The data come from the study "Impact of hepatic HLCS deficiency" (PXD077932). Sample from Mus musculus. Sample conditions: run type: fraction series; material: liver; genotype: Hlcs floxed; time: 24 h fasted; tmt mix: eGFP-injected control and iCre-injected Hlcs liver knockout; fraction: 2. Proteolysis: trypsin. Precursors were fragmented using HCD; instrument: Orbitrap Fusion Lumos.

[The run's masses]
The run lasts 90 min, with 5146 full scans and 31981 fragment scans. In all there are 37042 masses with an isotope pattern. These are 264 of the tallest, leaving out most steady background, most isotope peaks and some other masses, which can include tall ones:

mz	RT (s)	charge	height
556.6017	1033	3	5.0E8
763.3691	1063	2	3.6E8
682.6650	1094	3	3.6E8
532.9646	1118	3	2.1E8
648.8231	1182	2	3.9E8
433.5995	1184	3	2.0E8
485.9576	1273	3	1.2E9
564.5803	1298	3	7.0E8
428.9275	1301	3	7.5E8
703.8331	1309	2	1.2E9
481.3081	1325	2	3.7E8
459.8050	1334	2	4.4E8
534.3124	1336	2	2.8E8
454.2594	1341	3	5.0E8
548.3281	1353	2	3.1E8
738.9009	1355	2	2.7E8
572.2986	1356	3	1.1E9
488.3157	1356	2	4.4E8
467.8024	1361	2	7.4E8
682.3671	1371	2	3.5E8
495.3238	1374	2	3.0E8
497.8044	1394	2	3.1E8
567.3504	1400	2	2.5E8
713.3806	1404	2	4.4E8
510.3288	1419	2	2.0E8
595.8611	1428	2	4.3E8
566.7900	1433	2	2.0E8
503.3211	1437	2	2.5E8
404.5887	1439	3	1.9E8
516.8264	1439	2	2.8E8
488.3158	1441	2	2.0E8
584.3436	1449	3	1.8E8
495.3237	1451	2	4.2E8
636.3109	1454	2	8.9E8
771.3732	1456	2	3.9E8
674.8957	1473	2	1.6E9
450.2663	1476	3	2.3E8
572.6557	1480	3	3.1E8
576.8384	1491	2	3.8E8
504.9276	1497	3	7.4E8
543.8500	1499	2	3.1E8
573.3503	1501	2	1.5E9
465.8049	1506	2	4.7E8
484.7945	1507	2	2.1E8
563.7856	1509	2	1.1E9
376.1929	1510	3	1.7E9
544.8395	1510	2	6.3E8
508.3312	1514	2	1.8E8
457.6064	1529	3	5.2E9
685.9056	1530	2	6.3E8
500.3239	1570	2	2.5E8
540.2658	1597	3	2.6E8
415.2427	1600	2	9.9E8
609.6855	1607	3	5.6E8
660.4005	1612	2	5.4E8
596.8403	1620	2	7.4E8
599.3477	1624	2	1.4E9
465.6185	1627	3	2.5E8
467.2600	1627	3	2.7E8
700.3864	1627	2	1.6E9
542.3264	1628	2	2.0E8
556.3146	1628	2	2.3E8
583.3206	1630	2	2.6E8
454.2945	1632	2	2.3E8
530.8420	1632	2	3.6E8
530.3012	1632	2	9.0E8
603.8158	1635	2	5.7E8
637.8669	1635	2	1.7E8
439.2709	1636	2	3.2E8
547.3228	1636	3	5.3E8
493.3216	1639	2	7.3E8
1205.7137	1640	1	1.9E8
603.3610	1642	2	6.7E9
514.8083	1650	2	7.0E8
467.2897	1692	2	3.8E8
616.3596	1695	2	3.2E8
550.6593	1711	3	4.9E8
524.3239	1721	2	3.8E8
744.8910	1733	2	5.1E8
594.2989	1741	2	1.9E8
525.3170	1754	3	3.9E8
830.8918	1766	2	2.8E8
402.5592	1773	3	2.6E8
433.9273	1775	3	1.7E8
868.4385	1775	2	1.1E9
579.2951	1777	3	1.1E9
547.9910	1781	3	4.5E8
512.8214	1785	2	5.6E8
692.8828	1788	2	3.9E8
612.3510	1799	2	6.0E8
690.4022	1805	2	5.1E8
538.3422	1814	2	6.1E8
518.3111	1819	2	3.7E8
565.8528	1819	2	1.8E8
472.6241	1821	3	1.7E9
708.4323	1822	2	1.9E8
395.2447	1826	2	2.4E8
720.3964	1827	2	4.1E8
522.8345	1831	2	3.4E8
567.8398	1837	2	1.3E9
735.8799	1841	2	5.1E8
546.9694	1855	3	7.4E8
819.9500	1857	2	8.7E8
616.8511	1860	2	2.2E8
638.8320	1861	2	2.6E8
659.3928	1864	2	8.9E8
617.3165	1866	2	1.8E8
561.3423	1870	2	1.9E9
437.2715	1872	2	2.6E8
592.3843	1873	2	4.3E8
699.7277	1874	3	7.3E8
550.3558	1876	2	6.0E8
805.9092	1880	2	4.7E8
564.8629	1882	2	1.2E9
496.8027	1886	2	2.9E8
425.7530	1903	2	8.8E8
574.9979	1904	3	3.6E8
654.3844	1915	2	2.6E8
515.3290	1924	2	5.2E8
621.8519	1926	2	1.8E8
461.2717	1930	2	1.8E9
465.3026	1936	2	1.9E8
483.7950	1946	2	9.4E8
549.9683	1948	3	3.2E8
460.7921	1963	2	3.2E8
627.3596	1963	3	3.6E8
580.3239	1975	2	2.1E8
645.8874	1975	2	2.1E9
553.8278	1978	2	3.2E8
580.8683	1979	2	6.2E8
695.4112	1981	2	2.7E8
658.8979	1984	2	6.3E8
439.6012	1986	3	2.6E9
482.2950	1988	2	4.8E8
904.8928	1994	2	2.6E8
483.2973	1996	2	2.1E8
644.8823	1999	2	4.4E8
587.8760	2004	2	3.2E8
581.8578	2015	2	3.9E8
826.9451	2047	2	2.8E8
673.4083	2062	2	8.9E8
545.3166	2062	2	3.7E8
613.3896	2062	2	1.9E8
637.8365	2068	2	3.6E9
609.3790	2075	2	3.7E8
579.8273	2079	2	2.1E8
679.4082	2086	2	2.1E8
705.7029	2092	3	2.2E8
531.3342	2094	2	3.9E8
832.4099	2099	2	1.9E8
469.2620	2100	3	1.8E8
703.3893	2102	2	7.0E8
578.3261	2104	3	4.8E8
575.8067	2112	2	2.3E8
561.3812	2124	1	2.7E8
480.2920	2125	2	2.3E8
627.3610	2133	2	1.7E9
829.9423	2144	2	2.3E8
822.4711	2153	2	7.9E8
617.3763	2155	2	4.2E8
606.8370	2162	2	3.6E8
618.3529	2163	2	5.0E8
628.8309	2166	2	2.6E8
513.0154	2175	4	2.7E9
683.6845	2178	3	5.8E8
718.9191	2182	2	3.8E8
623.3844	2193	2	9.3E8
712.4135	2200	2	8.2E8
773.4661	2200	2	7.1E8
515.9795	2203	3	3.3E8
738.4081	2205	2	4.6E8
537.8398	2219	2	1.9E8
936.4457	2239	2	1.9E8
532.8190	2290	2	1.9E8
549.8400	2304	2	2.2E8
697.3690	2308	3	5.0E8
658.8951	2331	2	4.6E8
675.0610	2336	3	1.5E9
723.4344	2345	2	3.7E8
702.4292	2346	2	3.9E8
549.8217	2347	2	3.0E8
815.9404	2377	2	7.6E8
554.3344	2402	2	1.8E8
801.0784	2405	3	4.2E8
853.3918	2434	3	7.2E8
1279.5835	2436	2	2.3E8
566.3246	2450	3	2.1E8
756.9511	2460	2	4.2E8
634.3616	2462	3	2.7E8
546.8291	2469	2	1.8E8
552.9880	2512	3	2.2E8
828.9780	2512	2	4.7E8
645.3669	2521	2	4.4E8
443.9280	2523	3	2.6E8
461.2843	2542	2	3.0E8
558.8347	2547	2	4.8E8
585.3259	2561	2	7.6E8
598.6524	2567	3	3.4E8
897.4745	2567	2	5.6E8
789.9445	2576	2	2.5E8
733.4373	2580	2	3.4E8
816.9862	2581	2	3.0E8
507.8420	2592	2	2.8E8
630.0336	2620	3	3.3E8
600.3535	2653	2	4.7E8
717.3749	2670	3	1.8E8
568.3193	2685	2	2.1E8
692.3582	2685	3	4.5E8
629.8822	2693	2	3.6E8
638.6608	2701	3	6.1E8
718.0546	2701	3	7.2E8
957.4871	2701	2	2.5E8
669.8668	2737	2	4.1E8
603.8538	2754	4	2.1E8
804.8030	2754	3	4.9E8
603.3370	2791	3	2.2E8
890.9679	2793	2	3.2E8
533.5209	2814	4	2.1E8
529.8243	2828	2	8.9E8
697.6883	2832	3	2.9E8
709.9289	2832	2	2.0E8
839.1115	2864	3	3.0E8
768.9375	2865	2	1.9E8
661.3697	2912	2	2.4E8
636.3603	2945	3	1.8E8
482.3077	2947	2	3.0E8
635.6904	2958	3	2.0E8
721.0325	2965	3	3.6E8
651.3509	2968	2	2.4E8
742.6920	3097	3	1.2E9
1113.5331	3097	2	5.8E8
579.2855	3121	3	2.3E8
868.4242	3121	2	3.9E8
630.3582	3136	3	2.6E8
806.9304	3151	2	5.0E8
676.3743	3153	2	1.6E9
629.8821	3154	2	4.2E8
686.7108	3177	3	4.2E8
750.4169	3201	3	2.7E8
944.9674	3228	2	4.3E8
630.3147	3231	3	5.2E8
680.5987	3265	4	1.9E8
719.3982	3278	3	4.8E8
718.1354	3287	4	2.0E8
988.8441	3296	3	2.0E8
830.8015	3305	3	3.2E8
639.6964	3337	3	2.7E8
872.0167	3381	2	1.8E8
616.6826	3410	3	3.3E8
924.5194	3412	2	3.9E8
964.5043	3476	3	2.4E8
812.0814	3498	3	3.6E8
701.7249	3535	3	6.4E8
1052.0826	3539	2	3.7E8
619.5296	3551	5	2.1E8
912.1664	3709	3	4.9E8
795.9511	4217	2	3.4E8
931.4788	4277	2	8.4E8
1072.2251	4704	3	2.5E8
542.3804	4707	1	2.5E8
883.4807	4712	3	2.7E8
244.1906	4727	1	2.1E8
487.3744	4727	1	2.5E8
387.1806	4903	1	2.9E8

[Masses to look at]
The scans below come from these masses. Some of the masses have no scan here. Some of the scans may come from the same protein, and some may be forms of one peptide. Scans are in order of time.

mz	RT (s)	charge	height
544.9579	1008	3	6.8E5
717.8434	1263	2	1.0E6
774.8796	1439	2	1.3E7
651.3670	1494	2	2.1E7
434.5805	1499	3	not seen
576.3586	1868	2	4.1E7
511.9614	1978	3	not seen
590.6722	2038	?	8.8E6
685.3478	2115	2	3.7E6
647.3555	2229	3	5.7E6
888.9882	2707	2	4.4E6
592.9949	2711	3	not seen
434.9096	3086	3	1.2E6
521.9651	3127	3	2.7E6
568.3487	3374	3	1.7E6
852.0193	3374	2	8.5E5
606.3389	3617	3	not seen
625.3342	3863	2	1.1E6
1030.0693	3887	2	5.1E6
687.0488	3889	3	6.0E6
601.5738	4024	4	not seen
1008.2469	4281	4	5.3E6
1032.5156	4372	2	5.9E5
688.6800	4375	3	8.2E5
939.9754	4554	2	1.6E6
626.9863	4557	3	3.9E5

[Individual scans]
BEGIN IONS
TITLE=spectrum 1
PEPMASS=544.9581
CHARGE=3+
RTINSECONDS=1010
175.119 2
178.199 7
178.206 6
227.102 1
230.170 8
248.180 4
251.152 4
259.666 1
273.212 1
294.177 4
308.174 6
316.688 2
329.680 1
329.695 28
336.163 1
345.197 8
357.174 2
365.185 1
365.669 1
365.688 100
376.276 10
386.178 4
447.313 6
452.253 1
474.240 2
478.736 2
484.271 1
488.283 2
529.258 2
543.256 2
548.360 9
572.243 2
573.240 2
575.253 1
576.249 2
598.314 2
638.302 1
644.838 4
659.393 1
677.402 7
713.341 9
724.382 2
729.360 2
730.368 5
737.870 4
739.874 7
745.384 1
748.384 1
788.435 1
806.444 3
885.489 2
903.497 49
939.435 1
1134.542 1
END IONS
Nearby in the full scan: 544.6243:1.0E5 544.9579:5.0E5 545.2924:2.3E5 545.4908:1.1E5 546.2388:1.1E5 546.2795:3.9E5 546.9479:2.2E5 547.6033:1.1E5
Candidate peptides:
#1 (tmt)-N(deam)RNDPEETAK(tmt) (almost certain, 99%)
Source protein: Major vault protein (Mvp, Q9EQK5)
What each peak is:
365.688,b4++
903.497,y6
376.276,y1
713.341,b4-NH3
548.360,y3
230.170,cleaved tag
345.197,b1
677.402,y4
447.313,y2
308.174,b3++
730.368,b4
386.178,int(RND)
644.838,y9++
251.152,b2++
806.444,y5
598.314,b3-NH3
357.174,b4-NH3++
543.256,b7++
478.736,b6++
885.489,y6-H2O
939.435,b6-NH3
227.102,int(PE)
659.393,y4-H2O
484.271,b2-NH3
788.435,y5-H2O
452.253,y6++

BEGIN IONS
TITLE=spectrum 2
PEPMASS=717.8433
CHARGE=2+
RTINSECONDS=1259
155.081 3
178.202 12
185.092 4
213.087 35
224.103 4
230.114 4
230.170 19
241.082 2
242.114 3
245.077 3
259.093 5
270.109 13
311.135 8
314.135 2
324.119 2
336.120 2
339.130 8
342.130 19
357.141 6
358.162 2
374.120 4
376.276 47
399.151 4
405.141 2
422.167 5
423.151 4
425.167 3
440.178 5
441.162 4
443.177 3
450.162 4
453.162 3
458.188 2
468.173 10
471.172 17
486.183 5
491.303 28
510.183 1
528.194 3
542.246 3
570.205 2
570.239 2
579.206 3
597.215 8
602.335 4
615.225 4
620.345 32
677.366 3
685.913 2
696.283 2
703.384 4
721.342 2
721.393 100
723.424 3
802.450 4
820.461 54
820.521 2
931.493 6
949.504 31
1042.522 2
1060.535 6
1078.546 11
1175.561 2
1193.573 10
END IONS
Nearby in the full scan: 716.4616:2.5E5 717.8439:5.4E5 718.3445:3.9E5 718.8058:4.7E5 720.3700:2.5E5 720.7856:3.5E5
Candidate peptides:
#1 SGPDEEVTEDK(tmt) (almost certain, 99%)
Source protein: Ankyrin-3 (Ank3, G5E8K5)
What each peak is:
721.393,y4
820.461,y5
376.276,y1
213.087,int(PD)
620.345,y3
949.504,y6
491.303,y2
230.170,cleaved tag
342.130,int(PDE)
471.172,int(PDEE)
270.109,int(GPD)
1078.546,y7
468.173,b5-H2O
1193.573,y8
339.130,b4-H2O
597.215,b6-H2O
931.493,y6-H2O
1060.535,y7-H2O
357.141,b4
259.093,int(EE)
486.183,b5
703.384,y4-H2O
615.225,b6
185.092,int(PD-CO)
374.120,int(DEE)
224.103,b3-H2O
399.151,int(GPDE)
802.450,y5-H2O
602.335,y3-H2O
242.114,b3
155.081,int(GP)
245.077,int(DE)
1175.561,y8-H2O
570.239,int(PDEEV)
696.283,b7-H2O
241.082,int(EE-H2O)
458.188,a5
324.119,int(PDE-H2O)
358.162,int(EEV)

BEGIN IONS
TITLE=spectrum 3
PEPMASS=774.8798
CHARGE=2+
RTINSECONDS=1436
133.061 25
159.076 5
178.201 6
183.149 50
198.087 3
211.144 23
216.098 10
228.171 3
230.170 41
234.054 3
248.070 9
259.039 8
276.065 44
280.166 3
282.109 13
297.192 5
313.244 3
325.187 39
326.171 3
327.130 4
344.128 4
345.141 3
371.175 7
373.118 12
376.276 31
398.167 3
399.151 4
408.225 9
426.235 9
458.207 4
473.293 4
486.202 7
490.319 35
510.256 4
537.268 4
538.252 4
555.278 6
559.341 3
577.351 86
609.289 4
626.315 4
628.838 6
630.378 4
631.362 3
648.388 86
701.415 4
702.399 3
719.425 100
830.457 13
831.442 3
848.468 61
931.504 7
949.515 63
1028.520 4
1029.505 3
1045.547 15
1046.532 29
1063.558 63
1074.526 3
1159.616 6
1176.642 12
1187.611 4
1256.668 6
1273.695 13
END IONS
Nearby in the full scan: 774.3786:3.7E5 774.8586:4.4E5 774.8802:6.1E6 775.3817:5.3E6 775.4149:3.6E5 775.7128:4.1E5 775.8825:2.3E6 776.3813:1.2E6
Candidate peptides:
#1 DC(cam)PLNTEAASNK(tmt) (almost certain, 99%)
Source protein: AP-1 complex subunit beta-1 (Ap1b1, O35643)
What each peak is:
719.425,y5
648.388,y4
577.351,y3
949.515,y7
1063.558,y8
848.468,y6
183.149,int(PL-CO)
276.065,b2
230.170,cleaved tag
325.187,int(PLN)
490.319,y2
376.276,y1
1046.532,y8-NH3
211.144,int(PL)
1045.547,y8-H2O
1273.695,y10
830.457,y6-H2O
373.118,b3
1176.642,y9
216.098,int(NT)
426.235,int(PLNT)
248.070,a2
371.175,int(C(cam)PL)
486.202,b4
931.504,y7-H2O
555.278,int(PLNTE)
628.838,y10-NH3++
1159.616,y9-NH3
1256.668,y10-NH3
159.076,int(AS)
327.130,int(NTE-H2O)
473.293,y2-NH3
630.378,y4-H2O
701.415,y5-H2O
458.207,a4
626.315,int(PLNTEA)
702.399,y5-NH3
345.141,int(NTE)
559.341,y3-H2O
631.362,y4-NH3
831.442,y6-NH3
198.087,int(NT-H2O)

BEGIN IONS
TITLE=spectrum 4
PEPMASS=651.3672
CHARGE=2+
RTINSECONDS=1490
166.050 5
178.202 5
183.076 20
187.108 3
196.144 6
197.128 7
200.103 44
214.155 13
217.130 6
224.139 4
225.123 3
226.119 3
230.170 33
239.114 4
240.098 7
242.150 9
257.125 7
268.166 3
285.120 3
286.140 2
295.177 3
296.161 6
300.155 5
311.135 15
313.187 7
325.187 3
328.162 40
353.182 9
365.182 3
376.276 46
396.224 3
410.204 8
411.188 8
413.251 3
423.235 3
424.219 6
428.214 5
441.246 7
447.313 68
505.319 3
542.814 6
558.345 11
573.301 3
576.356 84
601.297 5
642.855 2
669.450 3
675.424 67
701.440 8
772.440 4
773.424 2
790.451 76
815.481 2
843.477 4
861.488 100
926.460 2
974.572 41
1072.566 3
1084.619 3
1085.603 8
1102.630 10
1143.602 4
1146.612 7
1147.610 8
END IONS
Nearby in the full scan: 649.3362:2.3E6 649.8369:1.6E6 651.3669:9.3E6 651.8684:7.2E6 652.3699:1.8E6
Candidate peptides:
#1 AQQLADVEAK(tmt) (almost certain, 99%)
Source protein: Major vault protein (Mvp, Q9EQK5)
What each peak is:
861.488,y6
576.356,y3
790.451,y5
447.313,y2
675.424,y4
376.276,y1
200.103,b2
974.572,y7
328.162,b3
230.170,cleaved tag
183.076,b2-NH3
311.135,b3-NH3
214.155,int(QL-CO)
558.345,y3-H2O
1102.630,y8
242.150,int(QL)
1085.603,y8-NH3
257.125,int(QQ)
313.187,int(QLA)
441.246,b4
424.219,b4-NH3
542.814,y8-H2O++
300.155,int(LAD)
428.214,int(QLAD)
843.477,y6-H2O
772.440,y5-H2O
1084.619,y8-H2O
423.235,b4-H2O
413.251,a4
773.424,y5-NH3
926.460,b9
642.855,precursor-NH3++
286.140,int(ADV)

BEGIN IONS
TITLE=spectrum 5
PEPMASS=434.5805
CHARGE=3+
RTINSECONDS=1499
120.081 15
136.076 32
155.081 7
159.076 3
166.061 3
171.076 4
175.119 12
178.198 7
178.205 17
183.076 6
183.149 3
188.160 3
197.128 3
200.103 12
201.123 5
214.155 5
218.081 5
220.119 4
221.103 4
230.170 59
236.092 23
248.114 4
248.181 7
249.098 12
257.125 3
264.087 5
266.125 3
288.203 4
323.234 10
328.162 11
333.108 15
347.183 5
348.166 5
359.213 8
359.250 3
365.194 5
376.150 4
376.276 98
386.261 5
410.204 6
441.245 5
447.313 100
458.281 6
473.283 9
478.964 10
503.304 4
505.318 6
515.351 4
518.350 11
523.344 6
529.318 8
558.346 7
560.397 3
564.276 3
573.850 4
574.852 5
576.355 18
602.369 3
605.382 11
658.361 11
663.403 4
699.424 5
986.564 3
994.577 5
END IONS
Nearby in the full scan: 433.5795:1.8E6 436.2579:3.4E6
Same neutral mass as scan 4, in a different charge state and at about the same time. Recurring here: scan 4's b2, b3, b4, y1, y2 and y3.
Candidate peptides:
#1 AQQLADVEAK(tmt) (almost certain, 99%)
Source protein: Major vault protein (Mvp, Q9EQK5)
What each peak is:
447.313,y2
376.276,y1
230.170,cleaved tag
576.355,y3
200.103,b2
328.162,b3
558.346,y3-H2O
183.076,b2-NH3
441.245,b4
359.250,y1-NH3

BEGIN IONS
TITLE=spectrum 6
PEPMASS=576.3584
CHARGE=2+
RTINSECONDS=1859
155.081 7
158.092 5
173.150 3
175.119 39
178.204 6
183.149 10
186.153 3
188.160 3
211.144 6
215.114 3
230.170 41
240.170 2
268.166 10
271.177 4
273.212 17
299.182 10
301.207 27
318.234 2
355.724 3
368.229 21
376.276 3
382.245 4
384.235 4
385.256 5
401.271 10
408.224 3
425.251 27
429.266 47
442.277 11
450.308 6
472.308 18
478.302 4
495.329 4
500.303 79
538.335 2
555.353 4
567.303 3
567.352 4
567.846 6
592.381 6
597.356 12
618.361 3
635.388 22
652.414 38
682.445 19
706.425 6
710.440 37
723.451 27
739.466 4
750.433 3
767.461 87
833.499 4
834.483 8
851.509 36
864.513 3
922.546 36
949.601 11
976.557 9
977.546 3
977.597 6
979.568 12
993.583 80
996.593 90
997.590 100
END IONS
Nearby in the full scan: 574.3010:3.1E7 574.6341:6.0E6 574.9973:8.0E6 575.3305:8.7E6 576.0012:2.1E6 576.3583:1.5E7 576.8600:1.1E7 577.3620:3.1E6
Candidate peptides:
#1 (tmt)-AQAPLGPLR (almost certain, 99%)
Source protein: Carboxylesterase 3A (Ces3a, Q63880)
What each peak is:
767.461,b6
500.303,b3
429.266,b2
230.170,cleaved tag
175.119,y1
652.414,y6
710.440,b5
851.509,y8
301.207,b1
425.251,y4-NH3
723.451,y7
635.388,y6-NH3
368.229,y3-NH3
682.445,a5
472.308,a3
273.212,a1
597.356,b4
442.277,y4
949.601,a8
401.271,a2
268.166,int(PLG)
183.149,int(PL-CO)
834.483,y8-NH3
155.081,int(GP)
211.144,int(PL)
567.846,precursor-NH3++
977.597,b8
706.425,y7-NH3
158.092,y1-NH3
385.256,y3
567.352,precursor-H2O++
271.177,y2-NH3
478.302,int(PLGPL)
739.466,a6
750.433,b6-NH3
864.513,b7
538.335,y5-NH3

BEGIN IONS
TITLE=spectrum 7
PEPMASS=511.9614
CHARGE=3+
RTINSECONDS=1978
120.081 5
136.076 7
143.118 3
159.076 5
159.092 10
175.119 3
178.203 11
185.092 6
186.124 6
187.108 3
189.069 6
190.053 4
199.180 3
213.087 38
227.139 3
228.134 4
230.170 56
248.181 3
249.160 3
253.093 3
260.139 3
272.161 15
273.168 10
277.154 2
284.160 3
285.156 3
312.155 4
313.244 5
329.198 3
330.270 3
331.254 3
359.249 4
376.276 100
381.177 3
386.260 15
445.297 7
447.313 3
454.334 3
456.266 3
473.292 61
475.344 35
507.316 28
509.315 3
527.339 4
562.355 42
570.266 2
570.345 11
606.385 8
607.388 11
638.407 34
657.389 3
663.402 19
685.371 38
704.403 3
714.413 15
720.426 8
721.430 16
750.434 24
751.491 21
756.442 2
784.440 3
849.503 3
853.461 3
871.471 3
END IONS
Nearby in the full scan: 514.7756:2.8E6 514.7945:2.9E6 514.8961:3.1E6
Candidate peptides:
#1 DK(tmt)PDVSTWK(tmt) (almost certain, 99%)
Source protein: Interferon regulatory factor 3 (Irf3, P70671)
What each peak is:
376.276,y1
473.292,b2
230.170,cleaved tag
562.355,y2
685.371,b4
213.087,int(PD)
750.434,y4
663.402,y3
570.345,b3
273.168,y2-NH3++
159.092,imm W
445.297,a2
185.092,int(PD-CO)
312.155,int(PDV)
359.249,y1-NH3
784.440,b5
456.266,b2-NH3
853.461,b6-H2O
871.471,b6
187.108,int(VS)
849.503,y5
756.442,a5

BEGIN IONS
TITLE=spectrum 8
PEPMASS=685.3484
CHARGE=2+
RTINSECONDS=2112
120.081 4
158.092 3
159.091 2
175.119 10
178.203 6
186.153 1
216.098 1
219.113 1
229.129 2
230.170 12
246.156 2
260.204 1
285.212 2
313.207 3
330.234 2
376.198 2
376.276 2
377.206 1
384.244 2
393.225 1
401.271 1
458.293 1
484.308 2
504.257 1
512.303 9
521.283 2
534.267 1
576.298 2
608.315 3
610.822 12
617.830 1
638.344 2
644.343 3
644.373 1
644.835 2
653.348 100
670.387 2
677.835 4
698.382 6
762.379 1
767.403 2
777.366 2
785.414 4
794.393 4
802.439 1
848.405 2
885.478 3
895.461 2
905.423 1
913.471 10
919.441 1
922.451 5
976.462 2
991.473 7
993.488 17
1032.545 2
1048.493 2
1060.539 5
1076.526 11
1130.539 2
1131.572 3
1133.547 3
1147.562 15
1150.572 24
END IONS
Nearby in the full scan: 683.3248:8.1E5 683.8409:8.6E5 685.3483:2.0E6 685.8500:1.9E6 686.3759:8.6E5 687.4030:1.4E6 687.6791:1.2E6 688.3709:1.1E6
Candidate peptides:
#1 (tmt)-M(ox)AQWSQFAR (almost certain, 99%)
Source protein: Carboxylesterase 3A (Ces3a, Q63880) (or a close relative)
What each peak is:
653.348,precursor-CH4SO++
993.488,y8
230.170,cleaved tag
175.119,y1
913.471,b6-CH4SO
512.303,b3-CH4SO
698.382,b4-CH4SO
922.451,y7
1060.539,b7-CH4SO
794.393,y6
785.414,b5-CH4SO
120.081,imm F
608.315,y5
1131.572,b8-CH4SO
158.092,y1-NH3
384.244,b2-CH4SO
229.129,y2-NH3
159.091,imm W
576.298,b3
376.198,y3-NH3
521.283,y4
777.366,y6-NH3
976.462,y8-NH3
246.156,y2
377.206,b1
393.225,y3
504.257,y4-NH3
905.423,y7-NH3
762.379,b4

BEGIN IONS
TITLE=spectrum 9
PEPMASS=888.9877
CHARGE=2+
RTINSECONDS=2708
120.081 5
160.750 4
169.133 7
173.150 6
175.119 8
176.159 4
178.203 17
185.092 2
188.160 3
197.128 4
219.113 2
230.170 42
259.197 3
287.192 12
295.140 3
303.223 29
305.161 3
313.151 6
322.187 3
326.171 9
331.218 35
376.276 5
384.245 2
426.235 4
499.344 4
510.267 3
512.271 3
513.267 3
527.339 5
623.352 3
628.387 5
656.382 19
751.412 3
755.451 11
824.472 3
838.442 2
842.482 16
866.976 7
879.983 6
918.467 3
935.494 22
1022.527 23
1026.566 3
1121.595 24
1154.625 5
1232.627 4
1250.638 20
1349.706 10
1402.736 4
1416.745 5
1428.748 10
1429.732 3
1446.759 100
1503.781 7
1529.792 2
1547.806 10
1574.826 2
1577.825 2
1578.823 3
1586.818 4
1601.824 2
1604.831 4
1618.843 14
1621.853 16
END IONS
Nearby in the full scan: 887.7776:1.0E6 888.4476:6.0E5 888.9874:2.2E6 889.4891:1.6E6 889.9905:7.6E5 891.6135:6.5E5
Candidate peptides:
#1 (tmt)-TPVEVSPSQLSTFR (almost certain, 99%)
Source protein: Carbonic anhydrase 5A, mitochondrial (Ca5a, P23589)
What each peak is:
1446.759,y13
230.170,cleaved tag
331.218,b1
303.223,a1
1121.595,y10
1022.527,y9
935.494,y8
1250.638,y11
656.382,b4
842.482,b6
755.451,b5
1349.706,y12
1428.748,y13-H2O
326.171,int(PVE)
175.119,y1
169.133,int(PV-CO)
313.151,int(PSQ)
879.983,precursor-H2O++
628.387,a4
527.339,b3
120.081,imm F
1154.625,b9
197.128,int(PV)
499.344,a3
426.235,int(PSQL)
1232.627,y11-H2O
918.467,y8-NH3
824.472,b6-H2O
510.267,y4
1026.566,b8
513.267,int(PSQLS)
295.140,int(PSQ-H2O)
751.412,y6
623.352,y5
1429.732,y13-NH3
305.161,y2-NH3
322.187,y2
512.271,int(PVEVS)
838.442,y7
185.092,int(SP)

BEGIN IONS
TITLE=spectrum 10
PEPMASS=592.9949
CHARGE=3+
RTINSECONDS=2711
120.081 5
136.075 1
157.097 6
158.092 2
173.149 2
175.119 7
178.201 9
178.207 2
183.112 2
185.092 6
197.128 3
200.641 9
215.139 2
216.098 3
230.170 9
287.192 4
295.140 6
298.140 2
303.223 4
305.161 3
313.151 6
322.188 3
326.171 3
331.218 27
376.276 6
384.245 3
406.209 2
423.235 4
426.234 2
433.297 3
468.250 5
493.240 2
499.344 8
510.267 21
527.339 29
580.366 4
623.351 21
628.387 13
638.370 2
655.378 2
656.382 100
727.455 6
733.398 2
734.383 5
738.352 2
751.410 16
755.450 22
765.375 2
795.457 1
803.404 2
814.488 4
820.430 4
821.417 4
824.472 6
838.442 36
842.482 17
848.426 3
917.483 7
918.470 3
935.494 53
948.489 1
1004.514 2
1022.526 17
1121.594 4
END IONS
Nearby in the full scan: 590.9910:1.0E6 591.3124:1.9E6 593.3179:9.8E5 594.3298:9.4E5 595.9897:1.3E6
The same neutral mass as scan 9, in a different charge state and at about the same time. Shared peaks include scan 9's y2, y4, y5, y6, y7, y8, y9 and y10.
Candidate peptides:
#1 (tmt)-TPVEVSPSQLSTFR (almost certain, 99%)
Source protein: Carbonic anhydrase 5A, mitochondrial (Ca5a, P23589)
What each peak is:
656.382,b4
935.494,y8
838.442,y7
527.339,b3
331.218,b1
755.450,b5
510.267,y4
623.351,y5
842.482,b6
1022.526,y9
751.410,y6
628.387,a4
230.170,cleaved tag
499.344,a3
917.483,y8-H2O
175.119,y1
824.472,b6-H2O
727.455,a5
313.151,int(PSQ)
185.092,int(SP)
157.097,int(SP-CO)
295.140,int(PSQ-H2O)
120.081,imm F
734.383,y6-NH3
468.250,y8++
303.223,a1
820.430,y7-H2O
423.235,y3
1121.594,y10
814.488,a6
821.417,y7-NH3
305.161,y2-NH3
918.470,y8-NH3
326.171,int(PVE)
322.188,y2
216.098,int(SQ)
197.128,int(PV)
426.234,int(PSQL)
493.240,y4-NH3
1004.514,y9-H2O
638.370,b4-H2O
406.209,y3-NH3
733.398,y6-H2O
158.092,y1-NH3

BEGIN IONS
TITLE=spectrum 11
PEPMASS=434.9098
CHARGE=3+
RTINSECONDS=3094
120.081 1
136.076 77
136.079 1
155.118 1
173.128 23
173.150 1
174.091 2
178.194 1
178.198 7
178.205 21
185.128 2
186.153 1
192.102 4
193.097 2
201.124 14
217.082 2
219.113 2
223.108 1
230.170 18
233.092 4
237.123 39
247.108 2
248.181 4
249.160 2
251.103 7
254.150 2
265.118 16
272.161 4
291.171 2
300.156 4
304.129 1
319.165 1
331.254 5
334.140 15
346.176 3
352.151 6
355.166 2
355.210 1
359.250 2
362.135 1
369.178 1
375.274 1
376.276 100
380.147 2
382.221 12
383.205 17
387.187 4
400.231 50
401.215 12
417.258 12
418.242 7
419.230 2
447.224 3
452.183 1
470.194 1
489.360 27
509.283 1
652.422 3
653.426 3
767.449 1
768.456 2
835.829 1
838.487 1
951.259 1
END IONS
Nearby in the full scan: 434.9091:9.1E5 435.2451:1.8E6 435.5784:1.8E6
Candidate peptides:
#1 TYSLADYLK(tmt) (almost certain, 99%)
Source protein: Dipeptidyl peptidase 4 (Dpp4, P28843)
What each peak is:
376.276,y1
136.076,imm Y
237.123,a2
489.360,y2
173.128,int(SL-CO)
230.170,cleaved tag
265.118,b2
334.140,b3-H2O
201.124,int(SL)
251.103,int(YS)
352.151,b3
387.187,int(SLAD)
233.092,int(YS-H2O)
300.156,int(LAD)
272.161,int(SLA)
447.224,b4-H2O
652.422,y3
359.250,y1-NH3
185.128,int(LA)
247.108,b2-H2O
254.150,int(SLA-H2O)
767.449,y4
838.487,y5
223.108,int(YS-CO)

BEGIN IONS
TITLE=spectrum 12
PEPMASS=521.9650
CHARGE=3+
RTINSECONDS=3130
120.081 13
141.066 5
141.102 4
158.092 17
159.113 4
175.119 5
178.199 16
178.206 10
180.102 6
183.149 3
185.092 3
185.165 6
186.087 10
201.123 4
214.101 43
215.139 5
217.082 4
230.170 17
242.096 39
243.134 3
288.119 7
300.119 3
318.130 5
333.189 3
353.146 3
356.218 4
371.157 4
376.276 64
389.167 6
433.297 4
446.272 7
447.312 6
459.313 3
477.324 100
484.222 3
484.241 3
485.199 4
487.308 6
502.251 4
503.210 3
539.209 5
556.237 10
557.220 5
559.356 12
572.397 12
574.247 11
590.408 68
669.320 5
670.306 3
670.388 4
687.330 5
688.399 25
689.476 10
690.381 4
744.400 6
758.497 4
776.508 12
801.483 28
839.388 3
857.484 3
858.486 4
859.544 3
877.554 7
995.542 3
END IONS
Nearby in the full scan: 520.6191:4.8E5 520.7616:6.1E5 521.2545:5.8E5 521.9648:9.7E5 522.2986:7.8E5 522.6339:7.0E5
Candidate peptides:
#1 NATTDALTSVLTK(tmt) (almost certain, 99%)
Source protein: Ankyrin-3 (Ank3, G5E8K5)
What each peak is:
477.324,y2
590.408,y3
376.276,y1
230.170,cleaved tag
158.092,a2
776.508,y5
572.397,y3-H2O
574.247,b6
186.087,b2
556.237,b6-H2O
689.476,y4
288.119,int(TDA)
877.554,y6
389.167,int(ATTD)
487.308,y7-NH3++
669.320,b7-H2O
557.220,b6-NH3
318.130,int(TTD)
215.139,int(LT)
687.330,b7
758.497,y5-H2O
371.157,b4-NH3
485.199,b5-H2O
217.082,int(TD)
503.210,b5
459.313,y2-H2O
670.306,b7-NH3
300.119,int(TTD-H2O)
859.544,y6-H2O

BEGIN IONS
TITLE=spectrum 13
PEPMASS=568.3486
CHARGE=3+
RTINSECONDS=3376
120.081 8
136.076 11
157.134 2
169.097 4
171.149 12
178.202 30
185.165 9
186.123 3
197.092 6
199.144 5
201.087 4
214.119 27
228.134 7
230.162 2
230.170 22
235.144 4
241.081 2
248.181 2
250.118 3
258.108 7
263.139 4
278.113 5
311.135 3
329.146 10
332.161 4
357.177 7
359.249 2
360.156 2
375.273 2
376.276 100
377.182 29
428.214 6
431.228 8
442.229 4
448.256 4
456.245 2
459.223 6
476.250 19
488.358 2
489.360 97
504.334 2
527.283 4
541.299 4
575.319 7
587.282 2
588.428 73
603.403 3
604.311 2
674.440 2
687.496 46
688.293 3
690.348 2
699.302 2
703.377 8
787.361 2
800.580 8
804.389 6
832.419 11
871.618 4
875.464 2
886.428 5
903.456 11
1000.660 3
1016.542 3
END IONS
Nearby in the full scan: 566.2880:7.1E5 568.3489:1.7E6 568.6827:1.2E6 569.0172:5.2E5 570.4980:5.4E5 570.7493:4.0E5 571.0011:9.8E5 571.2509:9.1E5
Candidate peptides:
#1 VNYVVQEAIVVIK(tmt) (almost certain, 99%)
Source protein: AP-1 complex subunit beta-1 (Ap1b1, O35643)
What each peak is:
376.276,y1
489.360,y2
588.428,y3
687.496,y4
377.182,b3
214.119,b2
230.170,cleaved tag
476.250,b4
171.149,int(VV-CO)
903.456,b8
136.076,imm Y
832.419,b7
329.146,int(QEA)
800.580,y5
703.377,b6
357.177,int(VQE)
228.134,int(VQ)
575.319,b5
258.108,int(QE)
428.214,int(VQEA)
197.092,b2-NH3
459.223,b4-NH3
886.428,b8-NH3
199.144,int(VV)
278.113,int(NY)
448.256,a4
871.618,y6
235.144,int(YV-CO)
201.087,int(EA)
442.229,int(QEAI)
263.139,int(YV)
1000.660,y7
250.118,int(NY-CO)
186.123,a2
1016.542,b9
311.135,int(QEA-H2O)
456.245,int(VVQE)
875.464,a8
360.156,b3-NH3
359.249,y1-NH3

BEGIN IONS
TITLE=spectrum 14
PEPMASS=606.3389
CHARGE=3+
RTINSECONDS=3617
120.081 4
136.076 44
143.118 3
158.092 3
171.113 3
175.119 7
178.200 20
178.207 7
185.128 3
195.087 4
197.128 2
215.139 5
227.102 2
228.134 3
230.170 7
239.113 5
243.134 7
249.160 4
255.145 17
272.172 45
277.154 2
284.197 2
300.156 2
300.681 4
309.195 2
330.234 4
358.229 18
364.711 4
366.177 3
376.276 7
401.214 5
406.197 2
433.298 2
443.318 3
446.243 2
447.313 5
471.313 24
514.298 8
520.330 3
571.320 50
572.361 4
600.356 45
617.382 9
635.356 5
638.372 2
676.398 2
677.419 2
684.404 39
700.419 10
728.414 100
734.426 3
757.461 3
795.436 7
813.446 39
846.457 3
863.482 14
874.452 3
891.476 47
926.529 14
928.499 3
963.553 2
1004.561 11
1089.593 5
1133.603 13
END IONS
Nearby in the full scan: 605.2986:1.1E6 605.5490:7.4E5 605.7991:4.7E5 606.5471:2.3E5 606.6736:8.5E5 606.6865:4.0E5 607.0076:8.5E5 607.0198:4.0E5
Candidate peptides:
#1 (tmt)-QLEQYLEIGLEPR (almost certain, 99%)
Source protein: Carboxylesterase 3A (Ces3a, Q63880)
What each peak is:
728.414,b4
571.320,y5
891.476,b5
600.356,b3
272.172,y2
136.076,imm Y
813.446,y7
684.404,y6
471.313,b2
358.229,b1
255.145,y2-NH3
863.482,a5
926.529,y8
1133.603,b7
1004.561,b6
700.419,a4
514.298,y4
795.436,y7-H2O
230.170,cleaved tag
175.119,y1
243.134,int(LE)
215.139,int(LE-CO)
1089.593,y9
401.214,y3
330.234,a1
572.361,a3
143.118,int(IG-CO)
874.452,b5-NH3
443.318,a2
171.113,int(IG)
158.092,y1-NH3
277.154,y5-H2O++
284.197,int(IGL)
300.156,int(EIG)
227.102,int(EP)
406.197,int(YLE)

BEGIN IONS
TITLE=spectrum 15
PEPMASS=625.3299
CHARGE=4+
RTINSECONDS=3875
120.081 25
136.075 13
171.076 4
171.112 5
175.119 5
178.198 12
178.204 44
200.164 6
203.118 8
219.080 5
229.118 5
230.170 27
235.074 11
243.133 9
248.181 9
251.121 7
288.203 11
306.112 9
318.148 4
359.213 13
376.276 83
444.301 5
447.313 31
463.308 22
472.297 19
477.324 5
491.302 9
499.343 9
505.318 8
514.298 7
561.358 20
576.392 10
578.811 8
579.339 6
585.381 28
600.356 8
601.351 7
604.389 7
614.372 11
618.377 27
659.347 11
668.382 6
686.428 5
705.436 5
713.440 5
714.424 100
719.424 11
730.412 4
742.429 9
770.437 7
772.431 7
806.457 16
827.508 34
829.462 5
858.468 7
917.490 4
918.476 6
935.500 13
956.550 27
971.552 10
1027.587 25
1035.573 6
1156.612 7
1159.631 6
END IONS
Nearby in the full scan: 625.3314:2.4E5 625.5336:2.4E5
Candidate peptides:
#1 (tmt)-ELLELEAM(ox)SMAVESTGNAK(tmt) with an M+1 precursor (more likely than not, 70%)
#2 (tmt)-ELLELEAMSM(ox)AVESTGNAK(tmt) with an M+1 precursor (less likely, 25%)
Source protein: Major vault protein (Mvp, Q9EQK5)
What each peak is, taking the likeliest candidate:
714.424,b4
376.276,y1
827.508,b5
447.313,y2
585.381,b3
618.377,y4
956.550,b6
230.170,cleaved tag
1027.587,b7
561.358,y3
472.297,b2
806.457,y6
935.500,y7
359.213,b1
235.074,int(M(ox)S)
719.424,y5
306.112,int(AM(ox)S)
243.133,int(LE)
1156.612,b8-H2O
601.351,y4-NH3
918.476,y7-NH3
686.428,a4
229.118,int(VE)
219.080,int(AM(ox))
444.301,a2
171.112,int(AV)
917.490,y7-H2O

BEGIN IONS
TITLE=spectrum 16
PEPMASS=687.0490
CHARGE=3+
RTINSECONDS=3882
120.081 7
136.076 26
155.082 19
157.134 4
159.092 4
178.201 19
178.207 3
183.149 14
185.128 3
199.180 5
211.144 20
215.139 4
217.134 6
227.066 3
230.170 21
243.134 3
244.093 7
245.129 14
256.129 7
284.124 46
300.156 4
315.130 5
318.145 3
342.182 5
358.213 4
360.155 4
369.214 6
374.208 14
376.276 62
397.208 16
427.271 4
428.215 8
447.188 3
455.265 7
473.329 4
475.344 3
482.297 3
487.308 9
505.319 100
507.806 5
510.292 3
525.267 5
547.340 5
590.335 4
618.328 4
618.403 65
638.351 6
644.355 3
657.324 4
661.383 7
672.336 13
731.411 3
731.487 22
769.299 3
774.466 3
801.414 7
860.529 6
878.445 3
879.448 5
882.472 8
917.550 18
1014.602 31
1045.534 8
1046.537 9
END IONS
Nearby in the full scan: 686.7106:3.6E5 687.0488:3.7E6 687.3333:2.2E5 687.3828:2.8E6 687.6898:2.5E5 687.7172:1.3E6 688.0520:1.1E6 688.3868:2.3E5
Candidate peptides:
#1 LAQDPFPLYPGELLEK(tmt) (almost certain, 99%)
Source protein: Major vault protein (Mvp, Q9EQK5)
What each peak is:
505.319,y2
618.403,y3
376.276,y1
284.124,int(PGE)
1014.602,y7
136.076,imm Y
731.487,y4
230.170,cleaved tag
211.144,int(PL)
155.082,int(PG)
917.550,y6
397.208,int(PGEL)
374.208,int(PLY)
245.129,int(PF)
183.149,int(PL-CO)
672.336,b6
487.308,y2-H2O
1046.537,b9 isotope
428.215,b4
882.472,b8
1045.534,b9
244.093,int(QD)
120.081,imm F
455.265,int(PFPL)
217.134,int(PF-CO)
860.529,y5
525.267,b5
507.806,y7++
342.182,int(PFP)
315.130,int(AQD)
358.213,int(FPL)
618.328,int(PFPLY)
157.134,a2
360.155,int(DPF)
300.156,int(GEL)
657.324,int(PLYPGE)
215.139,int(EL-CO)
447.188,int(YPGE)
243.134,int(EL)
510.292,int(PGELL)
185.128,b2
318.145,int(YPG)

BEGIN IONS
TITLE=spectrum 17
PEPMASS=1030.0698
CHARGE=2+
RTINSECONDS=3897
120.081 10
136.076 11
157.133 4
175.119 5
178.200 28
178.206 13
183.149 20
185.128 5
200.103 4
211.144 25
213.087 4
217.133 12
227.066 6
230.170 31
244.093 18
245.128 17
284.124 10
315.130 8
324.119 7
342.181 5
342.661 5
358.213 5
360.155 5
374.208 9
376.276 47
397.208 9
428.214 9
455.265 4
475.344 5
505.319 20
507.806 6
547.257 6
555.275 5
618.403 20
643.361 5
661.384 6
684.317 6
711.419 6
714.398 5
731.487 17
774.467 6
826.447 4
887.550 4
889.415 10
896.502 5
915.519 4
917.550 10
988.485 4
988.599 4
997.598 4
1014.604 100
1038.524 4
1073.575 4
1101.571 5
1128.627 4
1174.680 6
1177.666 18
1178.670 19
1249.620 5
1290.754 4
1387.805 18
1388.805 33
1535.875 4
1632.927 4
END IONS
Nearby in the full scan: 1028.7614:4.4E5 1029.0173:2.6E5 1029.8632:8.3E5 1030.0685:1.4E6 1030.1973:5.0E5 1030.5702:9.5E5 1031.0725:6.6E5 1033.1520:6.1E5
Same neutral mass as scan 16, in a different charge state and at about the same time. Shared peaks include scan 16's b2, b4, y1, y2, y3, y4, y6 and y7.
Candidate peptides:
#1 LAQDPFPLYPGELLEK(tmt) (almost certain, 99%)
Source protein: Major vault protein (Mvp, Q9EQK5)
What each peak is:
1014.604,y7
376.276,y1
230.170,cleaved tag
211.144,int(PL)
618.403,y3
505.319,y2
183.149,int(PL-CO)
1178.670,y8 isotope
244.093,int(QD)
1387.805,y10
1177.666,y8
731.487,y4
245.128,int(PF)
217.133,int(PF-CO)
136.076,imm Y
917.550,y6
284.124,int(PGE)
120.081,imm F
397.208,int(PGEL)
428.214,b4
374.208,int(PLY)
315.130,int(AQD)
342.181,int(PFP)
185.128,b2
360.155,int(DPF)
358.213,int(FPL)
455.265,int(PFPL)
200.103,int(AQ)
157.133,a2
1290.754,y9
213.087,int(DP)

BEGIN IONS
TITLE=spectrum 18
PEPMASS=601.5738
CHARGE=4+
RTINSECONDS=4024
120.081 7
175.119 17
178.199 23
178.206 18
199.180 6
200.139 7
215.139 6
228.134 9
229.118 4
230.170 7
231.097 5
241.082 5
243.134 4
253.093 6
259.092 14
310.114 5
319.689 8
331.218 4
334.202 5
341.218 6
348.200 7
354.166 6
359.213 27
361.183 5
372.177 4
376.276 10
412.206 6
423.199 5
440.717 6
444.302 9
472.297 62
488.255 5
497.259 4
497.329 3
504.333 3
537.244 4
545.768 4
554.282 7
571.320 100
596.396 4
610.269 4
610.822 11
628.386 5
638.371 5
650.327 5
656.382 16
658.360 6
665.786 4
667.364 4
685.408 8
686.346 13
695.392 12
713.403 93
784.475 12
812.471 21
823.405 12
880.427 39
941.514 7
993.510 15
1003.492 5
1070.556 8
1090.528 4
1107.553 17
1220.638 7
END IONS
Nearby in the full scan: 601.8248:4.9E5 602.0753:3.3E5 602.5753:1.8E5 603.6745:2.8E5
Candidate peptides:
#1 (tmt)-ELPSGVEELLNLGHDPLADR (almost certain, 99%)
Source protein: Major vault protein (Mvp, Q9EQK5)
What each peak is:
571.320,y5
713.403,b5
472.297,b2
880.427,y8
359.213,b1
812.471,b6
175.119,y1
1107.553,y10
656.382,b4
993.510,y9
259.092,int(EE)
686.346,y6
784.475,a6
823.405,y7
695.392,b5-H2O
610.822,y11++
444.302,a2
228.134,int(LN)
1070.556,b8
685.408,a5
1220.638,y11
200.139,int(LN-CO)
941.514,b7
230.170,cleaved tag
554.282,y10++
354.166,int(EEL-H2O)
341.218,int(LLN)
412.206,y7++
658.360,y12-H2O++
253.093,int(HD)
440.717,y8++
215.139,int(EL-CO)
488.255,y13+++
241.082,int(EE-H2O)
638.371,b4-H2O
423.199,int(LGHD)
628.386,a4
361.183,y3
231.097,int(EE-CO)
310.114,int(GHD)
331.218,a1
1090.528,y10-NH3
372.177,int(EEL)
229.118,int(VE)
497.259,y9++
243.134,int(EL)
667.364,y12++
545.768,y10-NH3++

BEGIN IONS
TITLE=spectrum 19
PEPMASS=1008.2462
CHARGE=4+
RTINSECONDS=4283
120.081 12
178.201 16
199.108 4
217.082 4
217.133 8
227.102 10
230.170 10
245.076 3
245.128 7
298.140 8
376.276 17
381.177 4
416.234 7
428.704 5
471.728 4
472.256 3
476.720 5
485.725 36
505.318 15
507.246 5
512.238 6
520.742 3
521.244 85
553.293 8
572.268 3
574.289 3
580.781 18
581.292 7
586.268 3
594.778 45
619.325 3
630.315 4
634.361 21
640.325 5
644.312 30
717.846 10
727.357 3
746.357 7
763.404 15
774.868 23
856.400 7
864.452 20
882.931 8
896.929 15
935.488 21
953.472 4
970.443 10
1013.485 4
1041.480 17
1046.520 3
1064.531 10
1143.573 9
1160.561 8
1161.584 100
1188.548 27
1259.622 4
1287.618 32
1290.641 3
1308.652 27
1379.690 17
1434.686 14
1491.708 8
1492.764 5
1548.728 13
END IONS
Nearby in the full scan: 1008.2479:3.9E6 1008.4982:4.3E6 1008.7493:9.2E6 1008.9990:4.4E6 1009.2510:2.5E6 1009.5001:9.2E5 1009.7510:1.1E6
Candidate peptides:
#1 (tmt)-ADHSSENAFVFGGPFLTDESSLLAFPEATEEEK(tmt) (almost certain, 99%)
Source protein: Carboxylesterase 3A (Ces3a, Q63880)
What each peak is:
1161.584,y8
521.244,b8++
594.778,b9++
485.725,b7++
1287.618,b10
644.312,b10++
1188.548,b9
1308.652,y9
774.868,b13++
634.361,y3
935.488,y6
864.452,y5
376.276,y1
1041.480,b8
1379.690,y10
896.929,b15++
763.404,y4
505.318,y2
1434.686,b11
1548.728,b13
120.081,imm F
1064.531,y7
970.443,b7
227.102,int(PE)
230.170,cleaved tag
717.846,b11++
1143.573,y8-H2O
1491.708,b12
553.293,b3
1160.561,a9
217.133,int(PF-CO)
298.140,int(PEA)
746.357,b12++
581.292,y8++
416.234,b2
856.400,b6
245.128,int(PF)
512.238,b8-H2O++
428.704,b6++
640.325,b4
1492.764,y11
476.720,b7-H2O++
1259.622,a10
199.108,int(PE-CO)
1013.485,a8
217.082,int(SE)
953.472,b16++
574.289,int(PFLTD)
245.076,int(DE)
727.357,b5
1046.520,y7-H2O
1290.641,y9-H2O
586.268,b9-NH3++

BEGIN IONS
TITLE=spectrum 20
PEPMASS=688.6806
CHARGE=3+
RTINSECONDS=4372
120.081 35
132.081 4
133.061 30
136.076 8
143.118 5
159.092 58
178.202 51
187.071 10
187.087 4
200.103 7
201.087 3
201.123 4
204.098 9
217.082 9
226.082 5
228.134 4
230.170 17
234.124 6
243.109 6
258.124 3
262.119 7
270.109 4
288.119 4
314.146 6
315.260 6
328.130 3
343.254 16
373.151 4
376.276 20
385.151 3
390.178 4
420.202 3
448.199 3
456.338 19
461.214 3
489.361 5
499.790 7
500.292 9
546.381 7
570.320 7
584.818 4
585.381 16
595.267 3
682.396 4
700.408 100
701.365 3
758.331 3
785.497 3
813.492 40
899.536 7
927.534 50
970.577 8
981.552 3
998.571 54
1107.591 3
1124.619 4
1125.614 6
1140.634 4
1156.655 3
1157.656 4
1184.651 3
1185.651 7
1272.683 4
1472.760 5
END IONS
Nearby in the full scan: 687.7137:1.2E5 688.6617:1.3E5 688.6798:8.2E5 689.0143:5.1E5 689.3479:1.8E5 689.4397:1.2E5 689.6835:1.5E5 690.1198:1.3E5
Candidate peptides:
#1 (tmt)-ILEDLNAWSEAQNFAN (almost certain, 99%)
Source protein: Carboxylesterase 3A (Ces3a, Q63880)
What each peak is:
700.408,b4
159.092,imm W
998.571,b7
927.534,b6
813.492,b5
120.081,imm F
133.061,y1
456.338,b2
230.170,cleaved tag
585.381,b3
343.254,b1
187.071,y2-NH3
217.082,int(SE)
204.098,y2
970.577,a7
262.119,int(NF)
899.536,a6
200.103,int(AQ)
234.124,int(NF-CO)
314.146,int(AQN)
315.260,a1
243.109,int(QN)
228.134,int(LN)
288.119,int(SEA)
1157.656,a8 isotope
270.109,int(SEA-H2O)
682.396,b4-H2O
390.178,int(QNF)
1156.655,a8
1184.651,b8
201.087,int(EA)
461.214,int(AQNF)
785.497,a5
981.552,b7-NH3
258.124,int(AW)

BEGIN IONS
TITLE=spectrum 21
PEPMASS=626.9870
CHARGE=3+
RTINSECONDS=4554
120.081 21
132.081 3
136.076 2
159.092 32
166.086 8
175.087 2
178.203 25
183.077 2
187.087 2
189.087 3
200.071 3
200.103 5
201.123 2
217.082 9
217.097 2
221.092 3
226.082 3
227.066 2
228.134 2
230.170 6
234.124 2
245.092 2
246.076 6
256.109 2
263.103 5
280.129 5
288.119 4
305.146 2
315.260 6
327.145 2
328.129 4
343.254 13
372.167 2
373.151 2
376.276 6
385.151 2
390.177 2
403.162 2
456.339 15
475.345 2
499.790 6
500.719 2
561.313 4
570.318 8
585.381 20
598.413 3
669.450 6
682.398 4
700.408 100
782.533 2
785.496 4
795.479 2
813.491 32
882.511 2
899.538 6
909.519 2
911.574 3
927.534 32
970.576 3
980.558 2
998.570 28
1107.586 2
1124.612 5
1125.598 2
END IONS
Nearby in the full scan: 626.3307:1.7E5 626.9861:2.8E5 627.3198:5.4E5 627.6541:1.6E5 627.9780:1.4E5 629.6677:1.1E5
Compared with scan 20, the neutral mass is about 185.08 Da lighter. Shared peaks include that scan's b1, b2, b3, b4, b5, b6 and b7.
Candidate peptides:
#1 (tmt)-ILEDLNAWSEAQNF (almost certain, 99%)
Source protein: Carboxylesterase 3A (Ces3a, Q63880)
What each peak is:
700.408,b4
159.092,imm W
813.491,b5
927.534,b6
998.570,b7
120.081,imm F
585.381,b3
456.339,b2
343.254,b1
217.082,int(SE)
166.086,y1
230.170,cleaved tag
315.260,a1
899.538,a6
200.103,int(AQ)
280.129,y2
263.103,y2-NH3
288.119,int(SEA)
682.398,b4-H2O
785.496,a5
189.087,int(SE-CO)
970.576,a7
385.151,int(WSE-H2O)
372.167,int(NAW)
980.558,b7-H2O
228.134,int(LN)
795.479,b5-H2O
403.162,int(WSE)
390.177,y3-H2O
909.519,b6-H2O

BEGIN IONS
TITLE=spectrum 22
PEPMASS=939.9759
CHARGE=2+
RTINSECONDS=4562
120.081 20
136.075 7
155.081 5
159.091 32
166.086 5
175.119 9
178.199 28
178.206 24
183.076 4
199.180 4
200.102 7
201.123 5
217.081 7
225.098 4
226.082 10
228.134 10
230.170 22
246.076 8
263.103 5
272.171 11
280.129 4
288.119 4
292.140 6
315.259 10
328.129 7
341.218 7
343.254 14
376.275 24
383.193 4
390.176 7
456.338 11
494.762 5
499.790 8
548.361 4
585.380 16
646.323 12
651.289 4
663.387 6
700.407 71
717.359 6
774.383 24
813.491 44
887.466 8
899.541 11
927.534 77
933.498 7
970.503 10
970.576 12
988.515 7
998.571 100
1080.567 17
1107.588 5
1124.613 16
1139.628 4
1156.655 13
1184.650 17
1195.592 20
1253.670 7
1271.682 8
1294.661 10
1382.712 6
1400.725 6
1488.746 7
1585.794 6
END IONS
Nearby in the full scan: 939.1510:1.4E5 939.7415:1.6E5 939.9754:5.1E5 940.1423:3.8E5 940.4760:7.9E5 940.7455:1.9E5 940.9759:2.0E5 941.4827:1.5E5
Same neutral mass as scan 21, at another charge and at about the same time. The peaks in common include that scan's b2, b3, b4, b5, b6, b7, y1 and y2.
Candidate peptides:
#1 (tmt)-ILEDLNAWSEAQNF (almost certain, 99%)
Source protein: Carboxylesterase 3A (Ces3a, Q63880)
What each peak is:
998.571,b7
927.534,b6
700.407,b4
813.491,b5
159.091,imm W
230.170,cleaved tag
120.081,imm F
1184.650,b8
585.380,b3
343.254,b1
1156.655,a8
970.576,a7
456.338,b2
899.541,a6
228.134,int(LN)
315.259,a1
1271.682,b9
1253.670,b9-H2O
390.176,y3-H2O
200.102,int(AQ)
217.081,int(SE)
1400.725,b10
1382.712,b10-H2O
166.086,y1
263.103,y2-NH3
288.119,int(SEA)
280.129,y2

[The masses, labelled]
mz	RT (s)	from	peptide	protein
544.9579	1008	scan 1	(tmt)-N(deam)RNDPEETAK(tmt)	Mvp
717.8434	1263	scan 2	SGPDEEVTEDK(tmt)	Ank3
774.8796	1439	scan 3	DC(cam)PLNTEAASNK(tmt)	Ap1b1
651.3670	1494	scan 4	AQQLADVEAK(tmt)	Mvp
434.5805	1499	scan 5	AQQLADVEAK(tmt)	Mvp
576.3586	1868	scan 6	(tmt)-AQAPLGPLR	Ces3a
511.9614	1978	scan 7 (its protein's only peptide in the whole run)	DK(tmt)PDVSTWK(tmt)	Irf3 (rests on one peptide)
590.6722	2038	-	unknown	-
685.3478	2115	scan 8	(tmt)-M(ox)AQWSQFAR	Ces3a (or a close relative)
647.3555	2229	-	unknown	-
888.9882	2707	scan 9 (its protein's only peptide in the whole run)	(tmt)-TPVEVSPSQLSTFR	Ca5a (rests on one peptide)
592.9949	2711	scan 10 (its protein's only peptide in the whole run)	(tmt)-TPVEVSPSQLSTFR	Ca5a (rests on one peptide)
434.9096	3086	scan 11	TYSLADYLK(tmt)	Dpp4
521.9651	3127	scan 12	NATTDALTSVLTK(tmt)	Ank3
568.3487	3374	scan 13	VNYVVQEAIVVIK(tmt)	Ap1b1
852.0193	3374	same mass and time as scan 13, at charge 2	VNYVVQEAIVVIK(tmt)	Ap1b1
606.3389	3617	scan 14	(tmt)-QLEQYLEIGLEPR	Ces3a
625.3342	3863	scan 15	(tmt)-ELLELEAM(ox)SMAVESTGNAK(tmt) with an M+1 precursor (site uncertain)	Mvp
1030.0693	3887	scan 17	LAQDPFPLYPGELLEK(tmt)	Mvp
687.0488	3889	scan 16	LAQDPFPLYPGELLEK(tmt)	Mvp
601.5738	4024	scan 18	(tmt)-ELPSGVEELLNLGHDPLADR	Mvp
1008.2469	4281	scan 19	(tmt)-ADHSSENAFVFGGPFLTDESSLLAFPEATEEEK(tmt)	Ces3a
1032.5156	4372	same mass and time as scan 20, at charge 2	(tmt)-ILEDLNAWSEAQNFAN	Ces3a
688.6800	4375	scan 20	(tmt)-ILEDLNAWSEAQNFAN	Ces3a
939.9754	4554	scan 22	(tmt)-ILEDLNAWSEAQNF	Ces3a
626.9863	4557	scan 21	(tmt)-ILEDLNAWSEAQNF	Ces3a

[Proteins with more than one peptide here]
- Scans 1, 4, 5, 15, 16, 17 and 18: 5 peptides of Major vault protein (Mvp, Q9EQK5). These scans cover residues 92-107, 418-437, 551-560, 705-723 and 784-793 of its 861 residues.
- Scans 2 and 12: 2 peptides of Ankyrin-3 (Ank3, G5E8K5). These scans cover residues 1536-1548 and 1731-1741 of its 1961 residues.
- Scans 3 and 13: 2 peptides of AP-1 complex subunit beta-1 (Ap1b1, O35643). These scans cover residues 403-415 and 862-873 of its 943 residues.
- Scans 6, 8, 14, 19, 20, 21 and 22: 6 peptides of Carboxylesterase 3A (Ces3a, Q63880). These scans cover residues 69-77, 265-280, 458-490, 497-505 and 522-534 of its 571 residues. 1 of the peptides could also come from a close relative.